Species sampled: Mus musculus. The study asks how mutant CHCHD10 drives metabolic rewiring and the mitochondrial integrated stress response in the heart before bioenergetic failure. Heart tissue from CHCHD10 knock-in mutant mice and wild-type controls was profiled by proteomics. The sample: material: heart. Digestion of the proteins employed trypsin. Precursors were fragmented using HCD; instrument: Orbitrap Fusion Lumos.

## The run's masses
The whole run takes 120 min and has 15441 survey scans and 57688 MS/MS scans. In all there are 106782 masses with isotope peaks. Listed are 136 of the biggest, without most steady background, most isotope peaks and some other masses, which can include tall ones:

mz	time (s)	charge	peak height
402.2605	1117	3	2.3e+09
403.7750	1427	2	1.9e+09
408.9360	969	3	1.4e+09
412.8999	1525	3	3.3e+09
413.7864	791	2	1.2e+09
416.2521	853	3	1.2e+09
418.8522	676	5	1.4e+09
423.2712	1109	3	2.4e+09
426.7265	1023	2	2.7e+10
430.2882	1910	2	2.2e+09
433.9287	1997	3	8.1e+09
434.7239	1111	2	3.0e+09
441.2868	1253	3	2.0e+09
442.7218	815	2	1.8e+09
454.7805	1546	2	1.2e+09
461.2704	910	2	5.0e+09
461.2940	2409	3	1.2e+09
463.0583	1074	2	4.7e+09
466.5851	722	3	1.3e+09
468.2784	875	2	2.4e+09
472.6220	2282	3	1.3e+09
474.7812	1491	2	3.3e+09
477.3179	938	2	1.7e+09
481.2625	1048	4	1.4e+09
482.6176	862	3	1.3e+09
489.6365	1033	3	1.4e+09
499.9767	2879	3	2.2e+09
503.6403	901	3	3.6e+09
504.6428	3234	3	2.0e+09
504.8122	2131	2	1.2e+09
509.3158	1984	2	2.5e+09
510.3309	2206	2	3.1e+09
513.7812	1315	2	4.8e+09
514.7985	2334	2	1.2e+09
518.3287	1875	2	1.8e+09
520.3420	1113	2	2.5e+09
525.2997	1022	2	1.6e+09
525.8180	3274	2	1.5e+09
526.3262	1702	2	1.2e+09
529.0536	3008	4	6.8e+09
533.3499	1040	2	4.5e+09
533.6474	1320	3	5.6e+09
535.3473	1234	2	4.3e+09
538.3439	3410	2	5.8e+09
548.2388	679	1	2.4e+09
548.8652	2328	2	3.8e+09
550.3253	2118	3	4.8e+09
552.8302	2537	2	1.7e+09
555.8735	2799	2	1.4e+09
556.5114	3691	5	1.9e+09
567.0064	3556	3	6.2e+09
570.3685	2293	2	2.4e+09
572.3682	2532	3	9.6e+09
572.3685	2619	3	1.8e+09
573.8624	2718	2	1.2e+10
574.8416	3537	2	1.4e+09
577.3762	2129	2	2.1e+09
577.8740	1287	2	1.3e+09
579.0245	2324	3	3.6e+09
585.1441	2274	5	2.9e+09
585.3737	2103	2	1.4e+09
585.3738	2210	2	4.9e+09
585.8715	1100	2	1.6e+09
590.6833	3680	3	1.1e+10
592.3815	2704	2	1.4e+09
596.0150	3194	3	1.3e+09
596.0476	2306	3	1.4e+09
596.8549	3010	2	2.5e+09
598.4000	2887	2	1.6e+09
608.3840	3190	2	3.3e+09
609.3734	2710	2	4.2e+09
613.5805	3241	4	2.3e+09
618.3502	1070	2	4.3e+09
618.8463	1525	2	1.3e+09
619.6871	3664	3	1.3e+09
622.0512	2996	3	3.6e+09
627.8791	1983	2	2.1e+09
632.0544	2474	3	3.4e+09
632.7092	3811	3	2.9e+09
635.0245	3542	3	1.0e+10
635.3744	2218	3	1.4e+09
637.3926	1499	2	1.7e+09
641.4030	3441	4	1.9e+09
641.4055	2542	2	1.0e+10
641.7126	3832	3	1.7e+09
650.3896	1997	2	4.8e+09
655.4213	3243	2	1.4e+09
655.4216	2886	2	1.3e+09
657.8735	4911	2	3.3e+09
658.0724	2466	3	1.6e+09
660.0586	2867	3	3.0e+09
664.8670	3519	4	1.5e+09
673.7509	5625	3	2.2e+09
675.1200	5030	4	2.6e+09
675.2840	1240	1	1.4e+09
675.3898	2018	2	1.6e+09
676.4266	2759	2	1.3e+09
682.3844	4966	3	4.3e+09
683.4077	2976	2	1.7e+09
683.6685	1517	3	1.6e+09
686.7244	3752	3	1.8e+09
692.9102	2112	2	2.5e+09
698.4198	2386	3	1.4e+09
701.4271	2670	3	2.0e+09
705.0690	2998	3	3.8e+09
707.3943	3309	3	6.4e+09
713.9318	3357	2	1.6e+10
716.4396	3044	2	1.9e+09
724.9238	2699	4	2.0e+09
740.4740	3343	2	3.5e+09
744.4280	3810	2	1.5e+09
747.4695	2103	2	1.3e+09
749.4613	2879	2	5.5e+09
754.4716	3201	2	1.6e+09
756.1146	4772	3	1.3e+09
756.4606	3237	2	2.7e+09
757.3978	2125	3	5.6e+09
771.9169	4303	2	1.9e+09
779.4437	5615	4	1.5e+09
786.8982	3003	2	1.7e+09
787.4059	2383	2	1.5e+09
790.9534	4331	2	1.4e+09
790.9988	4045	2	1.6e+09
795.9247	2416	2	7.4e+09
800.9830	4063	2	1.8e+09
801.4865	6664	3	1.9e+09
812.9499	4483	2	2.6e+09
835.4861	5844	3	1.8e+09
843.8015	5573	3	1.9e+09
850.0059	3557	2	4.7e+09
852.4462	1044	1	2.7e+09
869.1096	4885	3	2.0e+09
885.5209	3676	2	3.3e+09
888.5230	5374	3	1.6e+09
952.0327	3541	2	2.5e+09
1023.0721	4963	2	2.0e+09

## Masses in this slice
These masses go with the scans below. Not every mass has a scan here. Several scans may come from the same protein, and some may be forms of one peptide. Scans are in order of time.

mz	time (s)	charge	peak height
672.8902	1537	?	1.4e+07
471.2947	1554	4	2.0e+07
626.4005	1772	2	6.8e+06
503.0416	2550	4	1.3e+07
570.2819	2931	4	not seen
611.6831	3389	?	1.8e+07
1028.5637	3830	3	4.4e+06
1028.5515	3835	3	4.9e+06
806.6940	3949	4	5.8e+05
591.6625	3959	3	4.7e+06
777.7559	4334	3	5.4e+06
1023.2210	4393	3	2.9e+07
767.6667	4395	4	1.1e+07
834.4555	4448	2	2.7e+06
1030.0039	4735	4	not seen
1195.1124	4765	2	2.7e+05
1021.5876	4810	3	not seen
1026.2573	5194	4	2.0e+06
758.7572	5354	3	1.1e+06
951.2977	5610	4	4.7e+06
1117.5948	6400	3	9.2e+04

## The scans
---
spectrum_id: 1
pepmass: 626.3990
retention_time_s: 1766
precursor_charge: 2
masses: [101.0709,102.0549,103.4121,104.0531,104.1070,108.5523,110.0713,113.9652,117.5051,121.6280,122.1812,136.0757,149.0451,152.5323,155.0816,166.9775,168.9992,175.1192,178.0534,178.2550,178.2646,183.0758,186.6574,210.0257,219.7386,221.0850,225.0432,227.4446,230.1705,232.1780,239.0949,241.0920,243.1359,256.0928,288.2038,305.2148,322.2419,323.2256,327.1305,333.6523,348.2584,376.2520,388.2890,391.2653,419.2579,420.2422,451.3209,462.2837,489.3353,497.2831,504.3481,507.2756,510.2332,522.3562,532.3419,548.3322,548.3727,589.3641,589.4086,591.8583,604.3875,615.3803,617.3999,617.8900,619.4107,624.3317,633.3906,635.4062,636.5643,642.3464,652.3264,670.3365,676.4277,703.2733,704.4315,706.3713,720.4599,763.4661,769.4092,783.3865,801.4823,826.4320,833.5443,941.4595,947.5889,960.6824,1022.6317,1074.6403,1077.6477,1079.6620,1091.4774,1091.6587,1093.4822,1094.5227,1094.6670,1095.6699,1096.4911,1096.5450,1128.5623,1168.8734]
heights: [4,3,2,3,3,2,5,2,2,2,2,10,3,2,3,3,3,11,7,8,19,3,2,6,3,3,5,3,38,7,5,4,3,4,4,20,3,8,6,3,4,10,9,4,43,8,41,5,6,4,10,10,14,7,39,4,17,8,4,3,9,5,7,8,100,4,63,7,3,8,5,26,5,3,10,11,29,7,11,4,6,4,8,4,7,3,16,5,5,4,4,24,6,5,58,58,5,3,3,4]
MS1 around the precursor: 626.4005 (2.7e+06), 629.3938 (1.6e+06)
Assigned peaks:
- 305.2148: whole tag
- 348.2584: a1
- 376.2520: b1
- 451.3209: y1
- 504.3481: a3
- 532.3419: b3
- 548.3727: y2
- 615.3803: b4-H2O
- 617.3999: p-H2O(2+)
- 617.8900: p-NH3(2+)
- 619.4107: y3
- 633.3906: b4
- 676.4277: a5
- 704.4315: b5
- 720.4599: y4
- 801.4823: b6
First choice: (+304.21)-AGVTAPK(+304.21) - high, 90%
Source protein: Ankyrin repeat and LEM domain-containing protein 2 (Ankle2, Q6P1H6)

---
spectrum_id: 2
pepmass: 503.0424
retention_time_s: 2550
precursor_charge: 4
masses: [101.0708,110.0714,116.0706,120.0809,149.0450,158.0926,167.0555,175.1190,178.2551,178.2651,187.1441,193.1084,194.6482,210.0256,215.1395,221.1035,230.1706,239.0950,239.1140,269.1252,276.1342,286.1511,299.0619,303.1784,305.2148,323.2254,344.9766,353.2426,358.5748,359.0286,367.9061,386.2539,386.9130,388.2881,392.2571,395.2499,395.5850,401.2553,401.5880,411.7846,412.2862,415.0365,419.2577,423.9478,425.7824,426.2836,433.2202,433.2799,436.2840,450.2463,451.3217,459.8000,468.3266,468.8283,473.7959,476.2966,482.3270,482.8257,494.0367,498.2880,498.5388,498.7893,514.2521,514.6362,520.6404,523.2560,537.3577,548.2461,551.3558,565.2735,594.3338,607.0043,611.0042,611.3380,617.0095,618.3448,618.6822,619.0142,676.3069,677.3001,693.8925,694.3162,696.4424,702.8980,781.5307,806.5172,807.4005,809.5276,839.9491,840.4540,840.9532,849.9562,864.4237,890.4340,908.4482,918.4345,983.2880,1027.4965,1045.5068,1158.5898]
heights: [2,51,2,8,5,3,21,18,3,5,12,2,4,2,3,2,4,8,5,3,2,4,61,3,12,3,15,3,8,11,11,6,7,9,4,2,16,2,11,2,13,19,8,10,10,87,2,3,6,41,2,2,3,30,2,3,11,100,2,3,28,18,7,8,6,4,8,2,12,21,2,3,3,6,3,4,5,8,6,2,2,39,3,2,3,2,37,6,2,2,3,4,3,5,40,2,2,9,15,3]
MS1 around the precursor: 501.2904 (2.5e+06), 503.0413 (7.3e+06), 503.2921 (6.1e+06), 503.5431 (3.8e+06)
Assigned peaks:
- 101.0708: immonium Q
- 110.0714: immonium H
- 120.0809: immonium F
- 158.0926: y1-NH3
- 175.1190: y1
- 187.1441: int(TL-CO)
- 215.1395: int(TL)
- 221.1035: int(HT-H2O)
- 239.1140: int(HT)
- 276.1342: int(FQ)
- 286.1511: y2-NH3
- 303.1784: y2
- 305.2148: whole tag
- 367.9061: b4(3+)
- 401.5880: b5(3+)
- 419.2577: b1
- 426.2836: b2(2+)
- 433.2202: y3-NH3
- 450.2463: y3
- 482.8257: b3(2+)
- 498.5388: p-H2O(4+)
- 498.7893: p-NH3(4+)
- 514.2521: y8-H2O(2+)
- 520.6404: b8(3+)
- 523.2560: y8(2+)
- 548.2461: y4-NH3
- 551.3558: b4(2+)
- 565.2735: y4
- 676.3069: y5-H2O
- 694.3162: y5
- 807.4005: y6
- 890.4340: y7-H2O
- 908.4482: y7
- 1027.4965: y8-H2O
- 1045.5068: y8
- 1158.5898: y9
First choice: (+304.21)-NK(+304.21)IHTLEDFQR - very high, 99%
Source protein: 3-hydroxyacyl-CoA dehydrogenase type-2 (Hsd17b10, O08756)

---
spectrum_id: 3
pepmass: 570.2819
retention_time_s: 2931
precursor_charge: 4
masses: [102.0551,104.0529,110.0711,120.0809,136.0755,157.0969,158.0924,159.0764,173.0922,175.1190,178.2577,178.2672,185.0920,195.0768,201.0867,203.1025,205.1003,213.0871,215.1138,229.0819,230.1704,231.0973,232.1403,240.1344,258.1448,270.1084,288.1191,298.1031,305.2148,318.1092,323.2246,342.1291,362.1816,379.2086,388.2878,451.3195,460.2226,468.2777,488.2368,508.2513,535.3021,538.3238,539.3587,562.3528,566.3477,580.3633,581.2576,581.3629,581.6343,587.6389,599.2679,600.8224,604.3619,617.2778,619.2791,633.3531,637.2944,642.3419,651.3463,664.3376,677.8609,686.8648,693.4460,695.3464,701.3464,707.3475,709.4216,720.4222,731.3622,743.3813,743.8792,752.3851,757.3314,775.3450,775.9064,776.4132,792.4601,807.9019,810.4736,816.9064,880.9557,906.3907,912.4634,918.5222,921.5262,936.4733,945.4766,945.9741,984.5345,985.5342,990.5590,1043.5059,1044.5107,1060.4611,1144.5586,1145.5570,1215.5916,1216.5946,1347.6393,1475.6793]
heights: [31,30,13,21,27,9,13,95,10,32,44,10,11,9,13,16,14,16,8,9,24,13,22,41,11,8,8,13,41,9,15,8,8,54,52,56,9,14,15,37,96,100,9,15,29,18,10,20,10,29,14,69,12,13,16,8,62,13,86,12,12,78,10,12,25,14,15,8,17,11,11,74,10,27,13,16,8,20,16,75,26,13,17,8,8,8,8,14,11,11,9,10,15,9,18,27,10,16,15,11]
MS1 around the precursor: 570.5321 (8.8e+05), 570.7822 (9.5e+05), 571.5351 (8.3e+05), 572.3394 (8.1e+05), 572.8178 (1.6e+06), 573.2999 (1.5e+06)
Assigned peaks: no ion series assigned
First choice: unassigned

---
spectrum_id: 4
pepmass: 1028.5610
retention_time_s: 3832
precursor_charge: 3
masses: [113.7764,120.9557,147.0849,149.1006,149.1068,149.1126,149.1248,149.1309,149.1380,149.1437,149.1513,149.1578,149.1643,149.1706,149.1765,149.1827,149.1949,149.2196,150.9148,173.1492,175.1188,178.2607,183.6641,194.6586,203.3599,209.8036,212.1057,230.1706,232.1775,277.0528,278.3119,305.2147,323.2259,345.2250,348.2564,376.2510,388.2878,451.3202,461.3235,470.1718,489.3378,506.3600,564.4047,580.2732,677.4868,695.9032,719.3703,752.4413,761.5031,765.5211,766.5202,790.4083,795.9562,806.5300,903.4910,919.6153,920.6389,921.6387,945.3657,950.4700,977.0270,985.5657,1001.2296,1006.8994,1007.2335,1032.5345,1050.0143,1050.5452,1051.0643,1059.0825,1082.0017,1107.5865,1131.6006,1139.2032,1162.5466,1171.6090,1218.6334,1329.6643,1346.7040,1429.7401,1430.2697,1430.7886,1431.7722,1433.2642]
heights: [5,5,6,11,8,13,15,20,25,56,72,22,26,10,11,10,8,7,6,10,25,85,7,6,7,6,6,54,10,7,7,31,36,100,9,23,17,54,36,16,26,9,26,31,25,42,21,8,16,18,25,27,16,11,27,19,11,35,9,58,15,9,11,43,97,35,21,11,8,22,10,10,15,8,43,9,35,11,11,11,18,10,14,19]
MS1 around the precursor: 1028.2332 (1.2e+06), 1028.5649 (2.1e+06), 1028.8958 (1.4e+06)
Assigned peaks:
- 175.1188: y1
- 305.2147: whole tag
- 345.2250: y3
- 348.2564: a1
- 376.2510: b1
- 461.3235: b3(2+)
- 470.1718: int(PPC(+57.02)D)
- 489.3378: b2
- 695.9032: b7(2+)
- 719.3703: y7
- 752.4413: b8(2+)
- 790.4083: y8
- 795.9562: b9(2+)
- 903.4910: y9
- 921.6387: b3
- 977.0270: b12(2+)
- 1032.5345: y10
- 1050.0143: y20-CH4SO(2+)
- 1082.0017: y20(2+)
- 1131.6006: y11
- 1218.6334: y12
- 1329.6643: y13-NH3
- 1346.7040: y13
First choice: (+304.21)-ALK(+304.21)PPC(+57.02)DLSM(+15.99)QSVEIAGTTDGIR - high, 90%
Source protein: Long-chain-fatty-acid--CoA ligase 1 (Acsl1, P41216)

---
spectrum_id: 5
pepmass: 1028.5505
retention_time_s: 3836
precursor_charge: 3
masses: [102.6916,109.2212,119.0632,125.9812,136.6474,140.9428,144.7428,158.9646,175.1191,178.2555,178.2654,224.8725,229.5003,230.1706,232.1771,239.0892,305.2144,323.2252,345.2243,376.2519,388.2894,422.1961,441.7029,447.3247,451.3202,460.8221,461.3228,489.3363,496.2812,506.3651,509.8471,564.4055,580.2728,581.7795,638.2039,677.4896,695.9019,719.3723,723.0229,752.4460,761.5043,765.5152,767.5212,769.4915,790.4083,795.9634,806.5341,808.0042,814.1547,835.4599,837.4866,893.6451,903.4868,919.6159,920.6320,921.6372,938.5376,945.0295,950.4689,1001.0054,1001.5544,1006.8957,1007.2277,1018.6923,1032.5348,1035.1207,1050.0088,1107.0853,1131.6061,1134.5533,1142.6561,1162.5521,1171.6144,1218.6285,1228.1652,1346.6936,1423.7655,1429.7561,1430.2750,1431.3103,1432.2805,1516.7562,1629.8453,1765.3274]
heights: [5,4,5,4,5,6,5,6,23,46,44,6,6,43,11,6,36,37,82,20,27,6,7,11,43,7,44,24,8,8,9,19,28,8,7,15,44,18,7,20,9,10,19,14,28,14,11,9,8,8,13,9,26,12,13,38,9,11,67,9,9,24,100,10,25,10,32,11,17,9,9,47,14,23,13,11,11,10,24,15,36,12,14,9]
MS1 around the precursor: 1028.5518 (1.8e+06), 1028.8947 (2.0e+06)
The same precursor as scan 4 and at about the same time. Shared peaks include scan 4's y3, y7, y8, y9, y10, y11, y12 and y13.
Assigned peaks:
- 175.1191: y1
- 305.2144: whole tag
- 345.2243: y3
- 376.2519: b1
- 461.3228: b3(2+)
- 489.3363: b2
- 509.8471: b4(2+)
- 695.9019: b7(2+)
- 719.3723: y7
- 752.4460: b8(2+)
- 790.4083: y8
- 795.9634: b9(2+)
- 893.6451: a3
- 903.4868: y9
- 921.6372: b3
- 1018.6923: b4
- 1032.5348: y10
- 1131.6061: y11
- 1218.6285: y12
- 1346.6936: y13
- 1516.7562: y15-CH4SO
- 1629.8453: y16-CH4SO
First choice: (+304.21)-ALK(+304.21)PPC(+57.02)DLSM(+15.99)QSVEIAGTTDGIR - very high, 99%
Source protein: Long-chain-fatty-acid--CoA ligase 1 (Acsl1, P41216)

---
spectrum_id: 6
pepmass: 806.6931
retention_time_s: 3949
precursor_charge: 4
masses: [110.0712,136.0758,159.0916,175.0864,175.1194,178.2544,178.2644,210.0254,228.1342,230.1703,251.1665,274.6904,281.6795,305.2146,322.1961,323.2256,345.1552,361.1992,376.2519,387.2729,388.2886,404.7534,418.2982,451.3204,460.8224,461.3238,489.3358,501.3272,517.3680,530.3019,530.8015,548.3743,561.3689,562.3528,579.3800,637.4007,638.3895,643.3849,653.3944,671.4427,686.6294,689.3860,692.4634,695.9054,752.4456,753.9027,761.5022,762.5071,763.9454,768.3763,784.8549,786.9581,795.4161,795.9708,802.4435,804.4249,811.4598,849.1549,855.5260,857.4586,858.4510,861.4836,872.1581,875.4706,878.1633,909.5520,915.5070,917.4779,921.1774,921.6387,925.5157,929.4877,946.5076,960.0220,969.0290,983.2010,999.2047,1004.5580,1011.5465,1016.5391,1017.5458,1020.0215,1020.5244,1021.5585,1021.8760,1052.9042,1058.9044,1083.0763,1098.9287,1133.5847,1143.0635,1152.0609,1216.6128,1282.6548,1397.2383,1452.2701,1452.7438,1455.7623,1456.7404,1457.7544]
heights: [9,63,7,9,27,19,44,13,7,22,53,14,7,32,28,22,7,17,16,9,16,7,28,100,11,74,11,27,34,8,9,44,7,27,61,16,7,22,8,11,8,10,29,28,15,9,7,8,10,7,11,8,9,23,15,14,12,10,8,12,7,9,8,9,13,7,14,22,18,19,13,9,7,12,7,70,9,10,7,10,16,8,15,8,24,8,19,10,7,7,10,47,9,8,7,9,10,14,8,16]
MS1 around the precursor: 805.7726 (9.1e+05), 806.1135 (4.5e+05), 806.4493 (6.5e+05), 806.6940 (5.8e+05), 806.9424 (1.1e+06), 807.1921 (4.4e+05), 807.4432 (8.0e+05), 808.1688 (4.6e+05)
Against scan 4, the neutral mass is about 140.08 Da heavier. The peaks in common include scan 4's b1, b2, b3, b3(2+), b7(2+), b8(2+), b9(2+) and y1. Moved by the same mass, divided by the ion's charge: that scan's y20(2+) to 1152.0609 (y21(2+) here).
Assigned peaks:
- 175.1194: y1
- 251.1665: y4(2+)
- 305.2146: whole tag
- 376.2519: b1
- 461.3238: b3(2+)
- 489.3358: b2
- 501.3272: y4
- 530.3019: y10(2+)
- 530.8015: y10(2+) 13C
- 638.3895: b6(2+)
- 695.9054: b7(2+)
- 752.4456: b8(2+)
- 768.3763: y21(3+)
- 786.9581: b9-H2O(2+)
- 795.9708: b9(2+)
- 857.4586: y8-H2O
- 858.4510: y8-NH3
- 861.4836: b10(2+)
- 875.4706: y8
- 917.4779: y17(2+)
- 921.6387: b3
- 925.5157: b11(2+)
- 929.4877: y9-NH3
- 946.5076: y9
- 960.0220: b12-H2O(2+)
- 969.0290: b12(2+)
- 1083.0763: b14(2+)
- 1143.0635: y21-H2O(2+)
- 1152.0609: y21(2+)
First choice: (+304.21)-ALK(+304.21)PPC(+57.02)DLSMQSVEIAGTTDGIRR - very high, 99%
Source protein: Long-chain-fatty-acid--CoA ligase 1 (Acsl1, P41216)

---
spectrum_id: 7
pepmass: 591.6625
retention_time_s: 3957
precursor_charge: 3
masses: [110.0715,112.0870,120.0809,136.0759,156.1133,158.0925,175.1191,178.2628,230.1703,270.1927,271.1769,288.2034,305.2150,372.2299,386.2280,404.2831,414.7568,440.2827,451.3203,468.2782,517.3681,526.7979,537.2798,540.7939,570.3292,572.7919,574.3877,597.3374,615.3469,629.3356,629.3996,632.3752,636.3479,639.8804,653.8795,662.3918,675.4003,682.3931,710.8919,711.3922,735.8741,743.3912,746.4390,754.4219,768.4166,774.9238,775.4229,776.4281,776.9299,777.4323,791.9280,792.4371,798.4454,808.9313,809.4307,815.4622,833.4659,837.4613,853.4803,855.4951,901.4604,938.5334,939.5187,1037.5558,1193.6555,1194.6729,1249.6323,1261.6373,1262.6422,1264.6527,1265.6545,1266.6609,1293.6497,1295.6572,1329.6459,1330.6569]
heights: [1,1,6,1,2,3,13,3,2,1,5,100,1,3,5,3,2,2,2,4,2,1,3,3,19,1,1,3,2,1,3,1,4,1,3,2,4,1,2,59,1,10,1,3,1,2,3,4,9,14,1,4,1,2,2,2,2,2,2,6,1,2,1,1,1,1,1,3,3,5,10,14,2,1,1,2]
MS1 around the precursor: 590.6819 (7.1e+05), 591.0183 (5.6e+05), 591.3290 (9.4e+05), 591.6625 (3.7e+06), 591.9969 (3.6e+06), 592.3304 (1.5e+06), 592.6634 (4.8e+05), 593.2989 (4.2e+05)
Assigned peaks:
- 112.0870: immonium R-NH3
- 120.0809: immonium F
- 136.0759: immonium Y
- 158.0925: y1-NH3
- 175.1191: y1
- 270.1927: y2-H2O
- 271.1769: y2-NH3
- 288.2034: y2
- 305.2150: whole tag
- 386.2280: b3(2+)
- 440.2827: a1
- 468.2782: b1
- 570.3292: p-CH4SO(3+)
- 572.7919: b6(2+)
- 597.3374: b2-H2O
- 615.3469: b2
- 629.3356: b7(2+)
- 629.3996: y5
- 743.3912: b9(2+)
- 754.4219: b3-NH3
- 855.4951: y7
- 901.4604: b4-NH3
- 938.5334: y8-CH4SO
First choice: (+304.21)-YFRM(+15.99)PELIDIR - very high, 99%
Source protein: Long-chain-fatty-acid--CoA ligase 1 (Acsl1, P41216)

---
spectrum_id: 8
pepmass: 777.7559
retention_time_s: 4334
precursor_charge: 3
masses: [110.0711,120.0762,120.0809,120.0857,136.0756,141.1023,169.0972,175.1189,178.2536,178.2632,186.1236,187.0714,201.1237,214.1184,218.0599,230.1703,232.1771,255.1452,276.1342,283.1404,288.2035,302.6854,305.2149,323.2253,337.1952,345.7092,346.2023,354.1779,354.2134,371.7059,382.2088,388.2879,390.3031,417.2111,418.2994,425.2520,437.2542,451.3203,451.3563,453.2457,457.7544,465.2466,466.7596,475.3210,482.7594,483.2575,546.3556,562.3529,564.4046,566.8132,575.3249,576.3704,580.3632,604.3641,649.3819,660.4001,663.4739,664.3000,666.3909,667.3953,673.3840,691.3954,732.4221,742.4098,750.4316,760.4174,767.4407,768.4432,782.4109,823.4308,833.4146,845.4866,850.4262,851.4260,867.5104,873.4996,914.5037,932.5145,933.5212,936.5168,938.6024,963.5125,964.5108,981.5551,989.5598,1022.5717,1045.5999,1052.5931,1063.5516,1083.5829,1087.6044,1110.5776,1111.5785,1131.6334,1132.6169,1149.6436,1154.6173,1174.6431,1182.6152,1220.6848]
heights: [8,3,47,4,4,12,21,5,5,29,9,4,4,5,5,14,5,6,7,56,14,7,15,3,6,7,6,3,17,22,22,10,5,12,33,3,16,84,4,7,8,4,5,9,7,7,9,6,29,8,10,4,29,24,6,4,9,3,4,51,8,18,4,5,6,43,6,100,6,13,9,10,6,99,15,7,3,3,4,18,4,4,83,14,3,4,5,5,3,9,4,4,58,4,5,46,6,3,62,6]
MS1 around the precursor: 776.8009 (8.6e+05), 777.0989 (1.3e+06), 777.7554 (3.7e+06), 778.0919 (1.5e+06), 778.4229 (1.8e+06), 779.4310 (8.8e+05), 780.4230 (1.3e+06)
Assigned peaks:
- 120.0809: immonium F
- 141.1023: int(AP-CO)
- 169.0972: int(AP)
- 186.1236: int(NV-CO)
- 187.0714: int(GE)
- 201.1237: int(VT)
- 214.1184: int(NV)
- 283.1404: int(PAN)
- 305.2149: whole tag
- 354.1779: int(APAN)
- 382.2088: int(PANV)
- 390.3031: a1
- 418.2994: b1
- 425.2520: y5-H2O(2+)
- 451.3203: y1
- 475.3210: b2
- 483.2575: int(PANVT)
- 562.3529: y2-H2O
- 566.8132: y8-NH3(2+)
- 575.3249: y8(2+)
- 576.3704: a3
- 580.3632: y2
- 604.3641: b3
- 649.3819: y3-H2O
- 667.3953: y3
- 673.3840: b4-H2O
- 691.3954: b4
- 750.4316: y4-H2O
- 768.4432: y4
- 823.4308: a5
- 833.4146: b5-H2O
- 851.4260: b5
- 867.5104: y5
- 936.5168: a6
- 964.5108: b6
- 981.5551: y6
- 1052.5931: y7
- 1083.5829: a7
- 1111.5785: b7
- 1131.6334: y8-H2O
- 1132.6169: y8-NH3
- 1149.6436: y8
- 1154.6173: a8
- 1182.6152: b8
- 1220.6848: y9
First choice: (+304.21)-LGESC(+57.02)IFAPANVTSEK(+304.21) - very high, 99%
Source protein: 3-hydroxyacyl-CoA dehydrogenase type-2 (Hsd17b10, O08756)

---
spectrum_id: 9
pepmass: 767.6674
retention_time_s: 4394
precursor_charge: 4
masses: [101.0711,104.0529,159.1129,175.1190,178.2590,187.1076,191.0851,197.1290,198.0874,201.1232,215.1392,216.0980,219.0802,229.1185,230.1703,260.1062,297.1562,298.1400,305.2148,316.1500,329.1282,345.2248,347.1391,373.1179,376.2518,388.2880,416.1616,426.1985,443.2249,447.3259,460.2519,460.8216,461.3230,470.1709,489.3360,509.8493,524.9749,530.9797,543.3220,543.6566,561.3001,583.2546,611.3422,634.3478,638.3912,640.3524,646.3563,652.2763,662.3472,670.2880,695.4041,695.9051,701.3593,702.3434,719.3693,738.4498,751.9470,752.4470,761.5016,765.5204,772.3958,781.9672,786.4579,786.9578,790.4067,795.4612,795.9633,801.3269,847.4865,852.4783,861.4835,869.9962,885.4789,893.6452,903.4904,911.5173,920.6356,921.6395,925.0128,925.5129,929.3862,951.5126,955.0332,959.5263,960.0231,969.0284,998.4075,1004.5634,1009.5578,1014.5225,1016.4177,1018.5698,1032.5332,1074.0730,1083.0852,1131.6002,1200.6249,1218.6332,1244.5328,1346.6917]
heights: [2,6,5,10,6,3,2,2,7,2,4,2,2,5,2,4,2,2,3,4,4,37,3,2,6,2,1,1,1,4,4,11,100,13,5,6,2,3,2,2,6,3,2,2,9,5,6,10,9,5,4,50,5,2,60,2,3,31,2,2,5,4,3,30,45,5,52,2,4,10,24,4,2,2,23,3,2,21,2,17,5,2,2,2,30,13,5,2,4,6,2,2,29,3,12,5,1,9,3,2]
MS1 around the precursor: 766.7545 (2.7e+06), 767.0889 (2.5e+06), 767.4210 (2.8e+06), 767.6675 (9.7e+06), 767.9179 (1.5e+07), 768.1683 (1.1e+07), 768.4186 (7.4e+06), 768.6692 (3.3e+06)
Compared with scan 5, this peptide measures about 15.99 Da lighter. Shared peaks include that scan's y3, y7, y8, y9, y10, y11, y12 and y13.
Assigned peaks:
- 101.0711: immonium Q
- 104.0529: immonium M
- 159.1129: int(SV-CO)
- 175.1190: y1
- 187.1076: int(SV)
- 191.0851: int(SM-CO)
- 198.0874: int(QS-H2O)
- 201.1232: int(LS)
- 216.0980: int(QS)
- 219.0802: int(SM)
- 229.1185: int(DL)
- 260.1062: int(MQ)
- 298.1400: int(DLS-H2O)
- 305.2148: whole tag
- 316.1500: int(DLS)
- 329.1282: int(SMQ-H2O)
- 345.2248: y3
- 347.1391: int(SMQ)
- 373.1179: int(PC(+57.02)D)
- 376.2518: b1
- 443.2249: y4-NH3
- 460.2519: y4
- 461.3230: b3(2+)
- 470.1709: int(PPC(+57.02)D)
- 489.3360: b2
- 509.8493: b4(2+)
- 561.3001: y5
- 583.2546: int(PPC(+57.02)DL)
- 638.3912: b6(2+)
- 662.3472: y6
- 670.2880: int(PPC(+57.02)DLS)
- 695.9051: b7(2+)
- 701.3593: y7-H2O
- 702.3434: y7-NH3
- 719.3693: y7
- 752.4470: b8(2+)
- 772.3958: y8-H2O
- 786.9578: b9-H2O(2+)
- 790.4067: y8
- 795.9633: b9(2+)
- 852.4783: b10-H2O(2+)
- 861.4835: b10(2+)
- 885.4789: y9-H2O
- 893.6452: a3
- 903.4904: y9
- 921.6395: b3
- 925.5129: b11(2+)
- 960.0231: b12-H2O(2+)
- 969.0284: b12(2+)
- 1009.5578: b13-H2O(2+)
- 1014.5225: y10-H2O
- 1018.5698: b13(2+)
- 1032.5332: y10
- 1074.0730: b14-H2O(2+)
- 1083.0852: b14(2+)
- 1131.6002: y11
- 1200.6249: y12-H2O
- 1218.6332: y12
- 1346.6917: y13
First choice: (+304.21)-ALK(+304.21)PPC(+57.02)DLSMQSVEIAGTTDGIR - very high, 99%
Source protein: Long-chain-fatty-acid--CoA ligase 1 (Acsl1, P41216)

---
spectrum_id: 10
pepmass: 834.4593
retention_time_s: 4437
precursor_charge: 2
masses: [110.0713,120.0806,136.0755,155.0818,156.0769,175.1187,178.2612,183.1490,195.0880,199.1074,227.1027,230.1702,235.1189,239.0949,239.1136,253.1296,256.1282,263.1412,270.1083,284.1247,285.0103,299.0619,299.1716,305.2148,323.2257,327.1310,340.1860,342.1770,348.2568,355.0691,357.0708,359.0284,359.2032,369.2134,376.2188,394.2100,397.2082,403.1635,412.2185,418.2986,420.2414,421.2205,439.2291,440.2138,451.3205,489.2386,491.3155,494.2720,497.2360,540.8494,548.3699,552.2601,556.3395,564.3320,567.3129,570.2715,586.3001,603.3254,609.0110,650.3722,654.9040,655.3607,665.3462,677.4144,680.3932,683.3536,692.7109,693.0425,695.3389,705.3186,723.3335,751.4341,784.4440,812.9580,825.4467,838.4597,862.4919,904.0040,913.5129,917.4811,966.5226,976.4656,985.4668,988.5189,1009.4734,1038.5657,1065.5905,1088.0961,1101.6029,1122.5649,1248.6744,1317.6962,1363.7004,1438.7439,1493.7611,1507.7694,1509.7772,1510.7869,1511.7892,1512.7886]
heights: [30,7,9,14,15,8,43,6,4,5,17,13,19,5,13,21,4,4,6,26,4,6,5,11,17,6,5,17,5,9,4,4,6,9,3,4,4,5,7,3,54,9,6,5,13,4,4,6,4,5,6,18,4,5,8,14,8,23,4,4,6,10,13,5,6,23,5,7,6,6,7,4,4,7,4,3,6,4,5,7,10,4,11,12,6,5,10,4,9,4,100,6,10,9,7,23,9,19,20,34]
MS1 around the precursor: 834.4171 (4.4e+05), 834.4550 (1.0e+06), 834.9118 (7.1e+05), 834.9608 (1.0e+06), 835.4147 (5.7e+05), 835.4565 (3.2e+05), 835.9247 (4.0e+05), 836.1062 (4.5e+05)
Assigned peaks:
- 120.0806: immonium F
- 175.1187: y1
- 305.2148: whole tag
- 342.1770: y3-NH3
- 359.2032: y3
- 412.2185: int(SQVP)
- 420.2414: b1
- 567.3129: b2
- 586.3001: y5-NH3
- 603.3254: y5
- 680.3932: b3
- 751.4341: b4
- 825.4467: p-H2O(2+)
- 838.4597: b5
- 917.4811: y8
- 966.5226: b6
- 988.5189: y9
- 1065.5905: b7
- 1101.6029: y10
- 1248.6744: y11
First choice: (+304.21)-N(+0.98)FLASQVPFPSR - very high, 99%
Source protein: 3-hydroxyacyl-CoA dehydrogenase type-2 (Hsd17b10, O08756)

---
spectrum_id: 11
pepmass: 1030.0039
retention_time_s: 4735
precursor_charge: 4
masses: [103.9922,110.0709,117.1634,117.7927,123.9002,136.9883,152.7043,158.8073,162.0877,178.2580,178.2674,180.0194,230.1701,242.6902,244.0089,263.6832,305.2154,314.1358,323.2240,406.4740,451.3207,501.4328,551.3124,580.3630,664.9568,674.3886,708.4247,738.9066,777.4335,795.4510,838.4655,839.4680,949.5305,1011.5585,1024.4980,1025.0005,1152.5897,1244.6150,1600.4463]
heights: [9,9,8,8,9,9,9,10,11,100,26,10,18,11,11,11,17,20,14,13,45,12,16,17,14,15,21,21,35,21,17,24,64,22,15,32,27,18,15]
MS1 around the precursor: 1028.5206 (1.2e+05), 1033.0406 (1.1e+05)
Assigned peaks:
- 110.0709: immonium H
- 305.2154: whole tag
- 314.1358: int(PSE)
- 451.3207: y1
- 580.3630: y2
- 708.4247: y3
- 777.4335: b4
- 839.4680: y4
- 1024.4980: b15(2+)
- 1025.0005: b15(2+) 13C
- 1152.5897: y7
- 1244.6150: b19(2+)
First choice: (+304.21)-LTEELQTVENGYHDNPTLEVM(+15.99)ETPSEMQEK(+304.21) as its M+1 isotope - moderate, 75% or (+304.21)-LTEELQTVEN(+0.98)GYHDNPTLEVM(+15.99)ETPSEMQEK(+304.21) - very low, 10% or none of these - very low, 15%
Either deamidation, or the instrument picked a heavier isotope.
Source protein: Podocalyxin (Podxl, Q9R0M4)

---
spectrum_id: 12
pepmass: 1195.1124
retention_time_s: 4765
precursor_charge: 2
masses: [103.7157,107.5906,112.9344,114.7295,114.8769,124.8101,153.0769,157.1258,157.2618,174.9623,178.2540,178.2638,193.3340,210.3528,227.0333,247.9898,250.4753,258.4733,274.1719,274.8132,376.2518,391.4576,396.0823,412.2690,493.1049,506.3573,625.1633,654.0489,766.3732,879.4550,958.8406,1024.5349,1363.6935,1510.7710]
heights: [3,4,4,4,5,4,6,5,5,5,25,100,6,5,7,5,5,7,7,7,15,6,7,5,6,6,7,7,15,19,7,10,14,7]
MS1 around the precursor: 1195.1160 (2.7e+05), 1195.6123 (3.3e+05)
Assigned peaks:
- 376.2518: b1
- 766.3732: b4
- 879.4550: b5
- 1024.5349: y10
- 1363.6935: y13
- 1510.7710: y14
First choice: (+304.21)-ATC(+57.02)ELFPNQSFLASGSSIR - high, 90%
Source protein: Septin-10 (Septin10, Q8C650)

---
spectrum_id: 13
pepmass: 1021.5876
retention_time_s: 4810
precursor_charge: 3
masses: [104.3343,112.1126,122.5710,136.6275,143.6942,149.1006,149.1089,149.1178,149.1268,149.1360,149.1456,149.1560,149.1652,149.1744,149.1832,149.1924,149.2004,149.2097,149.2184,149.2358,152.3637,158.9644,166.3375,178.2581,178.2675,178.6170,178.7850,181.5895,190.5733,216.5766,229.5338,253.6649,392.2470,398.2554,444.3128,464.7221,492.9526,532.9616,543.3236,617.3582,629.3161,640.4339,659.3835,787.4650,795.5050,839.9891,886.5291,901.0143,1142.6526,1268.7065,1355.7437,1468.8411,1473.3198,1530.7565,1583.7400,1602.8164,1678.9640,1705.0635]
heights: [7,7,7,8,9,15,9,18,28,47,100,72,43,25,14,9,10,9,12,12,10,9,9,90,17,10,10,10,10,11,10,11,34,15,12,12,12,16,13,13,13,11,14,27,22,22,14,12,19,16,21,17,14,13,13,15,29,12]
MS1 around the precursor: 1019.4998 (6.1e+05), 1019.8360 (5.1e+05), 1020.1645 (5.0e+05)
Assigned peaks:
- 392.2470: b1
- 398.2554: y4(2+)
- 617.3582: b3
- 787.4650: b5
- 795.5050: y4
- 839.9891: y13(2+)
- 886.5291: b6
- 1142.6526: b9
- 1268.7065: y9
- 1355.7437: y10
- 1468.8411: y11
- 1678.9640: y13
First choice: (+304.21)-SPQLGVQAGLEPILSSATVDSTK(+304.21)R - high, 90%
Source protein: Ankyrin repeat and LEM domain-containing protein 2 (Ankle2, Q6P1H6)

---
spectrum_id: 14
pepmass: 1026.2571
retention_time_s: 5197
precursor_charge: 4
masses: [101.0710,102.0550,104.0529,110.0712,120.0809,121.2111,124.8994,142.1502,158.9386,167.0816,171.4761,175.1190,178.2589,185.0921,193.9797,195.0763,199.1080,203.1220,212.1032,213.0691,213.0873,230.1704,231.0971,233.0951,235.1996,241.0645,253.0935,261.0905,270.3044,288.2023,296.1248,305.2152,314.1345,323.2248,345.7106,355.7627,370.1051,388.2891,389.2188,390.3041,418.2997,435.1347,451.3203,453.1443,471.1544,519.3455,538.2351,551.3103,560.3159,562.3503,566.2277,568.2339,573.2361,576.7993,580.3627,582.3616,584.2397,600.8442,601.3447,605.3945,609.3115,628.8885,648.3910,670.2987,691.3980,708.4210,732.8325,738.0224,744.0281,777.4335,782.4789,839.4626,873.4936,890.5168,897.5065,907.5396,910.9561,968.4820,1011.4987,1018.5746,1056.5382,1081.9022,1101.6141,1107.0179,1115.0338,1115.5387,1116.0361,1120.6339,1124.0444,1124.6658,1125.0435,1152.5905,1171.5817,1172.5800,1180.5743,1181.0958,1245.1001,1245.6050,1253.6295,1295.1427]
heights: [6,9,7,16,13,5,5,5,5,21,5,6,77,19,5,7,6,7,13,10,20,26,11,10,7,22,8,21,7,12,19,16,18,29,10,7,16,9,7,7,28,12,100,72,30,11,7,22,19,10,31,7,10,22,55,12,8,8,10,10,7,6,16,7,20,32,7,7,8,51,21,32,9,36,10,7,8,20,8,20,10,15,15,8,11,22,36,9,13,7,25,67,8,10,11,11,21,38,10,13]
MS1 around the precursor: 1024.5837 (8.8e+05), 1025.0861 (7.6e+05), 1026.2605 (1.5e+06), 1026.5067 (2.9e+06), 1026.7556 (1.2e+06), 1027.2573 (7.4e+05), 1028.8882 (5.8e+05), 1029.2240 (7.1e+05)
Assigned peaks:
- 101.0710: immonium Q
- 102.0550: immonium E
- 104.0529: immonium M
- 110.0712: immonium H
- 296.1248: int(PSE-H2O)
- 305.2152: whole tag
- 314.1345: int(PSE)
- 345.7106: y3-H2O(2+)
- 390.3041: a1
- 418.2997: b1
- 451.3203: y1
- 519.3455: b2
- 562.3503: y2-H2O
- 573.2361: int(PSEMQ)
- 576.7993: y7(2+)
- 580.3627: y2
- 648.3910: b3
- 691.3980: y3-NH3
- 708.4210: y3
- 777.4335: b4
- 839.4626: y4
- 890.5168: b5
- 1018.5746: b6
- 1101.6141: b7-H2O
- 1115.0338: b17-H2O(2+)
- 1115.5387: b17-NH3(2+)
- 1116.0361: b17-NH3(2+) 13C
- 1124.0444: b17(2+)
- 1152.5905: y7
- 1171.5817: b18-H2O(2+)
- 1180.5743: b18(2+)
- 1245.1001: b19(2+)
- 1245.6050: b19(2+) 13C
- 1253.6295: y8
First choice: (+304.21)-LTEELQTVEN(+0.98)GYHDNPTLEVMETPSEMQEK(+304.21) as its M+1 isotope - moderate, 75% or (+304.21)-LTEELQTVENGYHDN(+0.98)PTLEVMETPSEMQEK(+304.21) as its M+1 isotope - very low, 10%
Source protein: Podocalyxin (Podxl, Q9R0M4)

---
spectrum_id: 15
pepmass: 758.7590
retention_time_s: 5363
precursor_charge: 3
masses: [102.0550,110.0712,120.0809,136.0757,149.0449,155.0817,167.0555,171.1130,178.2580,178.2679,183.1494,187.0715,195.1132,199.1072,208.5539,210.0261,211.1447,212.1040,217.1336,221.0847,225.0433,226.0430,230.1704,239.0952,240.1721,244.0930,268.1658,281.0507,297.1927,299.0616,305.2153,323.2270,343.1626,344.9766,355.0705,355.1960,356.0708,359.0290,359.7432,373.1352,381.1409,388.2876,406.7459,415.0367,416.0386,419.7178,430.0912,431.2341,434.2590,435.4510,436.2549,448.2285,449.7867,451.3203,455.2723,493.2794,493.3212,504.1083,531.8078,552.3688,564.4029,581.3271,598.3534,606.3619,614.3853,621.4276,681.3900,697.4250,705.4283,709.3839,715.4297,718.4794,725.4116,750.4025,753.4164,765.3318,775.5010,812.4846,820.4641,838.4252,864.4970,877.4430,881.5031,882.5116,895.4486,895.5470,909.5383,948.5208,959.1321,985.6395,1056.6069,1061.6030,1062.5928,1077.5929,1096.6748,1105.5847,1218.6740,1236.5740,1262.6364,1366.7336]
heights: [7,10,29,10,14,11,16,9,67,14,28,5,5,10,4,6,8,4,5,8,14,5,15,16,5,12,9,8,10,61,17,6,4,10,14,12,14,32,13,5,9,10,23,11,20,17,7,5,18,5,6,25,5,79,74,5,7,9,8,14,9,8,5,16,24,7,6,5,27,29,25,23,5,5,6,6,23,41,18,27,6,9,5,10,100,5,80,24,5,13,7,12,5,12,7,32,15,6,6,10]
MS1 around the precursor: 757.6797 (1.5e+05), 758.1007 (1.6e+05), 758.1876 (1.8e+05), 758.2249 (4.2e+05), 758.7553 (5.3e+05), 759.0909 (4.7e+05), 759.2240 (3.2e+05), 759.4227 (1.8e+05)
Assigned peaks:
- 102.0550: immonium E
- 120.0809: immonium F
- 136.0757: immonium Y
- 155.0817: int(GP)
- 171.1130: int(PT-CO)
- 183.1494: int(PL-CO)
- 187.0715: int(EG)
- 195.1132: int(PP)
- 199.1072: int(PT)
- 211.1447: int(PL)
- 268.1658: int(GPL)
- 305.2153: whole tag
- 406.7459: y4(2+)
- 434.2590: b1
- 451.3203: y1
- 455.2723: y5(2+)
- 581.3271: b2
- 614.3853: y2
- 681.3900: a3
- 697.4250: y3-H2O
- 709.3839: b3
- 715.4297: y3
- 812.4846: y4
- 838.4252: b4
- 877.4430: b5-H2O
- 895.4486: b5
- 909.5383: y5
- 1056.6069: y6
- 1077.5929: a7
- 1105.5847: b7
- 1218.6740: b8
First choice: (+304.21)-EFQEGPLLFPPTYK(+304.21) - very high, 99%
Source protein: Inositol polyphosphate 5-phosphatase K (Inpp5k, Q8C5L6)

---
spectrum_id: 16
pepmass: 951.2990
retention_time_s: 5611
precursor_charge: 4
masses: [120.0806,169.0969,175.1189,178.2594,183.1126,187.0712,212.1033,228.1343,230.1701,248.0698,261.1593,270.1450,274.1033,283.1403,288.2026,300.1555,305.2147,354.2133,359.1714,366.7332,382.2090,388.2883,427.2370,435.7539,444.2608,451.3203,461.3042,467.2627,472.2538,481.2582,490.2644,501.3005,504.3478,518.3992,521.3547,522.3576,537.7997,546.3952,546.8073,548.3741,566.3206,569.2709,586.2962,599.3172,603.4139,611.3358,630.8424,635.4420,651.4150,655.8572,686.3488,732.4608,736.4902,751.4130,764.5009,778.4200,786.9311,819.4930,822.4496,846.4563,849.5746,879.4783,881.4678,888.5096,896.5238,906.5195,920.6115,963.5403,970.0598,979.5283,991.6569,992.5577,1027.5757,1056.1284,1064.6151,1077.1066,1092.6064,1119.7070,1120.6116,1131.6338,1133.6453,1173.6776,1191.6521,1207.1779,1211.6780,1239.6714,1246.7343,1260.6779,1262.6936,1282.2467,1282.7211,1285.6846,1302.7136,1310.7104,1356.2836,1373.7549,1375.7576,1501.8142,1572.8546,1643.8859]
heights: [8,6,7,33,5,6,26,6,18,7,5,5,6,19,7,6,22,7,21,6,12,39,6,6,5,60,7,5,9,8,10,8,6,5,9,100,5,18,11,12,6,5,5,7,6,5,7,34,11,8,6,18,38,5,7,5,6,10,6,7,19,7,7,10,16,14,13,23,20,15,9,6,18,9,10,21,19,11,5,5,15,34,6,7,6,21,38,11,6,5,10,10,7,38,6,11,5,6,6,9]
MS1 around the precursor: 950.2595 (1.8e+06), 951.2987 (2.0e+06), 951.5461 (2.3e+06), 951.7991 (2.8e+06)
Assigned peaks:
- 120.0806: immonium F
- 169.0969: int(AP)
- 187.0712: int(GE)
- 248.0698: int(SC(+57.02))
- 261.1593: int(IF)
- 274.1033: int(GES)
- 283.1403: int(PAN)
- 300.1555: int(LGE)
- 305.2147: whole tag
- 366.7332: b4(2+)
- 382.2090: int(PANV)
- 451.3203: y1
- 481.2582: b6-H2O(2+)
- 490.2644: b6(2+)
- 504.3478: y2-H2O
- 518.3992: a2
- 522.3576: y2
- 537.7997: b7-H2O(2+)
- 546.3952: b2
- 546.8073: b7(2+)
- 603.4139: b3
- 611.3358: b8-H2O(2+)
- 635.4420: y3
- 655.8572: b9(2+)
- 732.4608: b4
- 736.4902: y4
- 819.4930: b5
- 846.4563: b13(2+)
- 849.5746: y5
- 920.6115: y6
- 979.5283: b6
- 991.6569: y7
- 1056.1284: y14(2+)
- 1064.6151: a7
- 1092.6064: b7
- 1119.7070: y8
- 1211.6780: a8
- 1239.6714: b8
- 1246.7343: y18(2+)
- 1282.2467: y19(2+)
- 1282.7211: a9
- 1285.6846: b18(2+)
- 1310.7104: b9
First choice: K(+304.21)LGESC(+57.02)IFAPANVTSEK(+304.21)EIQAALTLAK(+304.21) - very high, 98%
Source protein: 3-hydroxyacyl-CoA dehydrogenase type-2 (Hsd17b10, O08756)

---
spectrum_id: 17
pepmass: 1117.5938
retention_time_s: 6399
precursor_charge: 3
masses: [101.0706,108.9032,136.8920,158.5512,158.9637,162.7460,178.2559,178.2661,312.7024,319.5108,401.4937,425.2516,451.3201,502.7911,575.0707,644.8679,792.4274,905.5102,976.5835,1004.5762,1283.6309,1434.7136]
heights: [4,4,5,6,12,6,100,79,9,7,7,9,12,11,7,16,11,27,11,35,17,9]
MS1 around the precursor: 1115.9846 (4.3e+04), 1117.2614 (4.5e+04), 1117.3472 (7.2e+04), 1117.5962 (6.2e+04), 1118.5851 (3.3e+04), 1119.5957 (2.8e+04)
Assigned peaks:
- 101.0706: immonium Q
- 451.3201: y1
- 792.4274: b4
- 905.5102: b5
- 976.5835: a6
- 1004.5762: b6
- 1283.6309: y9
First choice: (+304.21)-LMNELVINGVQIYQFPTDDDTTSK(+304.21) as its M+1 isotope - low, 60% or none of these - low, 40%
Source protein: Septin-10 (Septin10, Q8C650), if the peptide is right

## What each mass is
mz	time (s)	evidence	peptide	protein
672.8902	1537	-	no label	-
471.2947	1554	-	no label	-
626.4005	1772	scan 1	(+304.21)-AGVTAPK(+304.21)	Ankle2
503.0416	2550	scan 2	(+304.21)-NK(+304.21)IHTLEDFQR	Hsd17b10
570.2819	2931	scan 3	no label	-
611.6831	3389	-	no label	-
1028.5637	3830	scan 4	(+304.21)-ALK(+304.21)PPC(+57.02)DLSM(+15.99)QSVEIAGTTDGIR	Acsl1
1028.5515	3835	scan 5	(+304.21)-ALK(+304.21)PPC(+57.02)DLSM(+15.99)QSVEIAGTTDGIR	Acsl1
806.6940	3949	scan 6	(+304.21)-ALK(+304.21)PPC(+57.02)DLSMQSVEIAGTTDGIRR	Acsl1
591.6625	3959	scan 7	(+304.21)-YFRM(+15.99)PELIDIR	Acsl1
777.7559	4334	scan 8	(+304.21)-LGESC(+57.02)IFAPANVTSEK(+304.21)	Hsd17b10
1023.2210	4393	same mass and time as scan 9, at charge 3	(+304.21)-ALK(+304.21)PPC(+57.02)DLSMQSVEIAGTTDGIR	Acsl1
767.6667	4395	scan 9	(+304.21)-ALK(+304.21)PPC(+57.02)DLSMQSVEIAGTTDGIR	Acsl1
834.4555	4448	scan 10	(+304.21)-N(+0.98)FLASQVPFPSR	Hsd17b10
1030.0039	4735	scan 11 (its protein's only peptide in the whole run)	(+304.21)-LTEELQTVENGYHDNPTLEVM(+15.99)ETPSEMQEK(+304.21) as its M+1 isotope (uncertain)	Podxl (rests on one peptide)
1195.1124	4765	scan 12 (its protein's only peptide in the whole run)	(+304.21)-ATC(+57.02)ELFPNQSFLASGSSIR	Septin10 (rests on one peptide)
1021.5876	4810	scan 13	(+304.21)-SPQLGVQAGLEPILSSATVDSTK(+304.21)R	Ankle2
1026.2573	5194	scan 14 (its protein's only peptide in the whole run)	(+304.21)-LTEELQTVEN(+0.98)GYHDNPTLEVMETPSEMQEK(+304.21) as its M+1 isotope (uncertain)	Podxl (rests on one peptide)
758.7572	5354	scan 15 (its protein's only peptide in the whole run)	(+304.21)-EFQEGPLLFPPTYK(+304.21)	Inpp5k (rests on one peptide)
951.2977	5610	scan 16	K(+304.21)LGESC(+57.02)IFAPANVTSEK(+304.21)EIQAALTLAK(+304.21)	Hsd17b10
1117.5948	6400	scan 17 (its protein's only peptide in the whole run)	(+304.21)-LMNELVINGVQIYQFPTDDDTTSK(+304.21) as its M+1 isotope (uncertain)	Septin10, if the peptide is right (rests on one peptide)

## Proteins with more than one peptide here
- Scans 1 and 13: 2 peptides of Ankyrin repeat and LEM domain-containing protein 2 (Ankle2, Q6P1H6). These scans cover residues 195-201 and 820-843 of its 964 residues.
- Scans 2, 8, 10 and 16: 4 peptides of 3-hydroxyacyl-CoA dehydrogenase type-2 (Hsd17b10, O08756). These scans cover residues 53-79, 106-116 and 215-226 of its 261 residues.
- Scans 4, 5, 6, 7 and 9: 3 peptides of Long-chain-fatty-acid--CoA ligase 1 (Acsl1, P41216). These scans cover residues 9-19 and 50-73 of its 699 residues.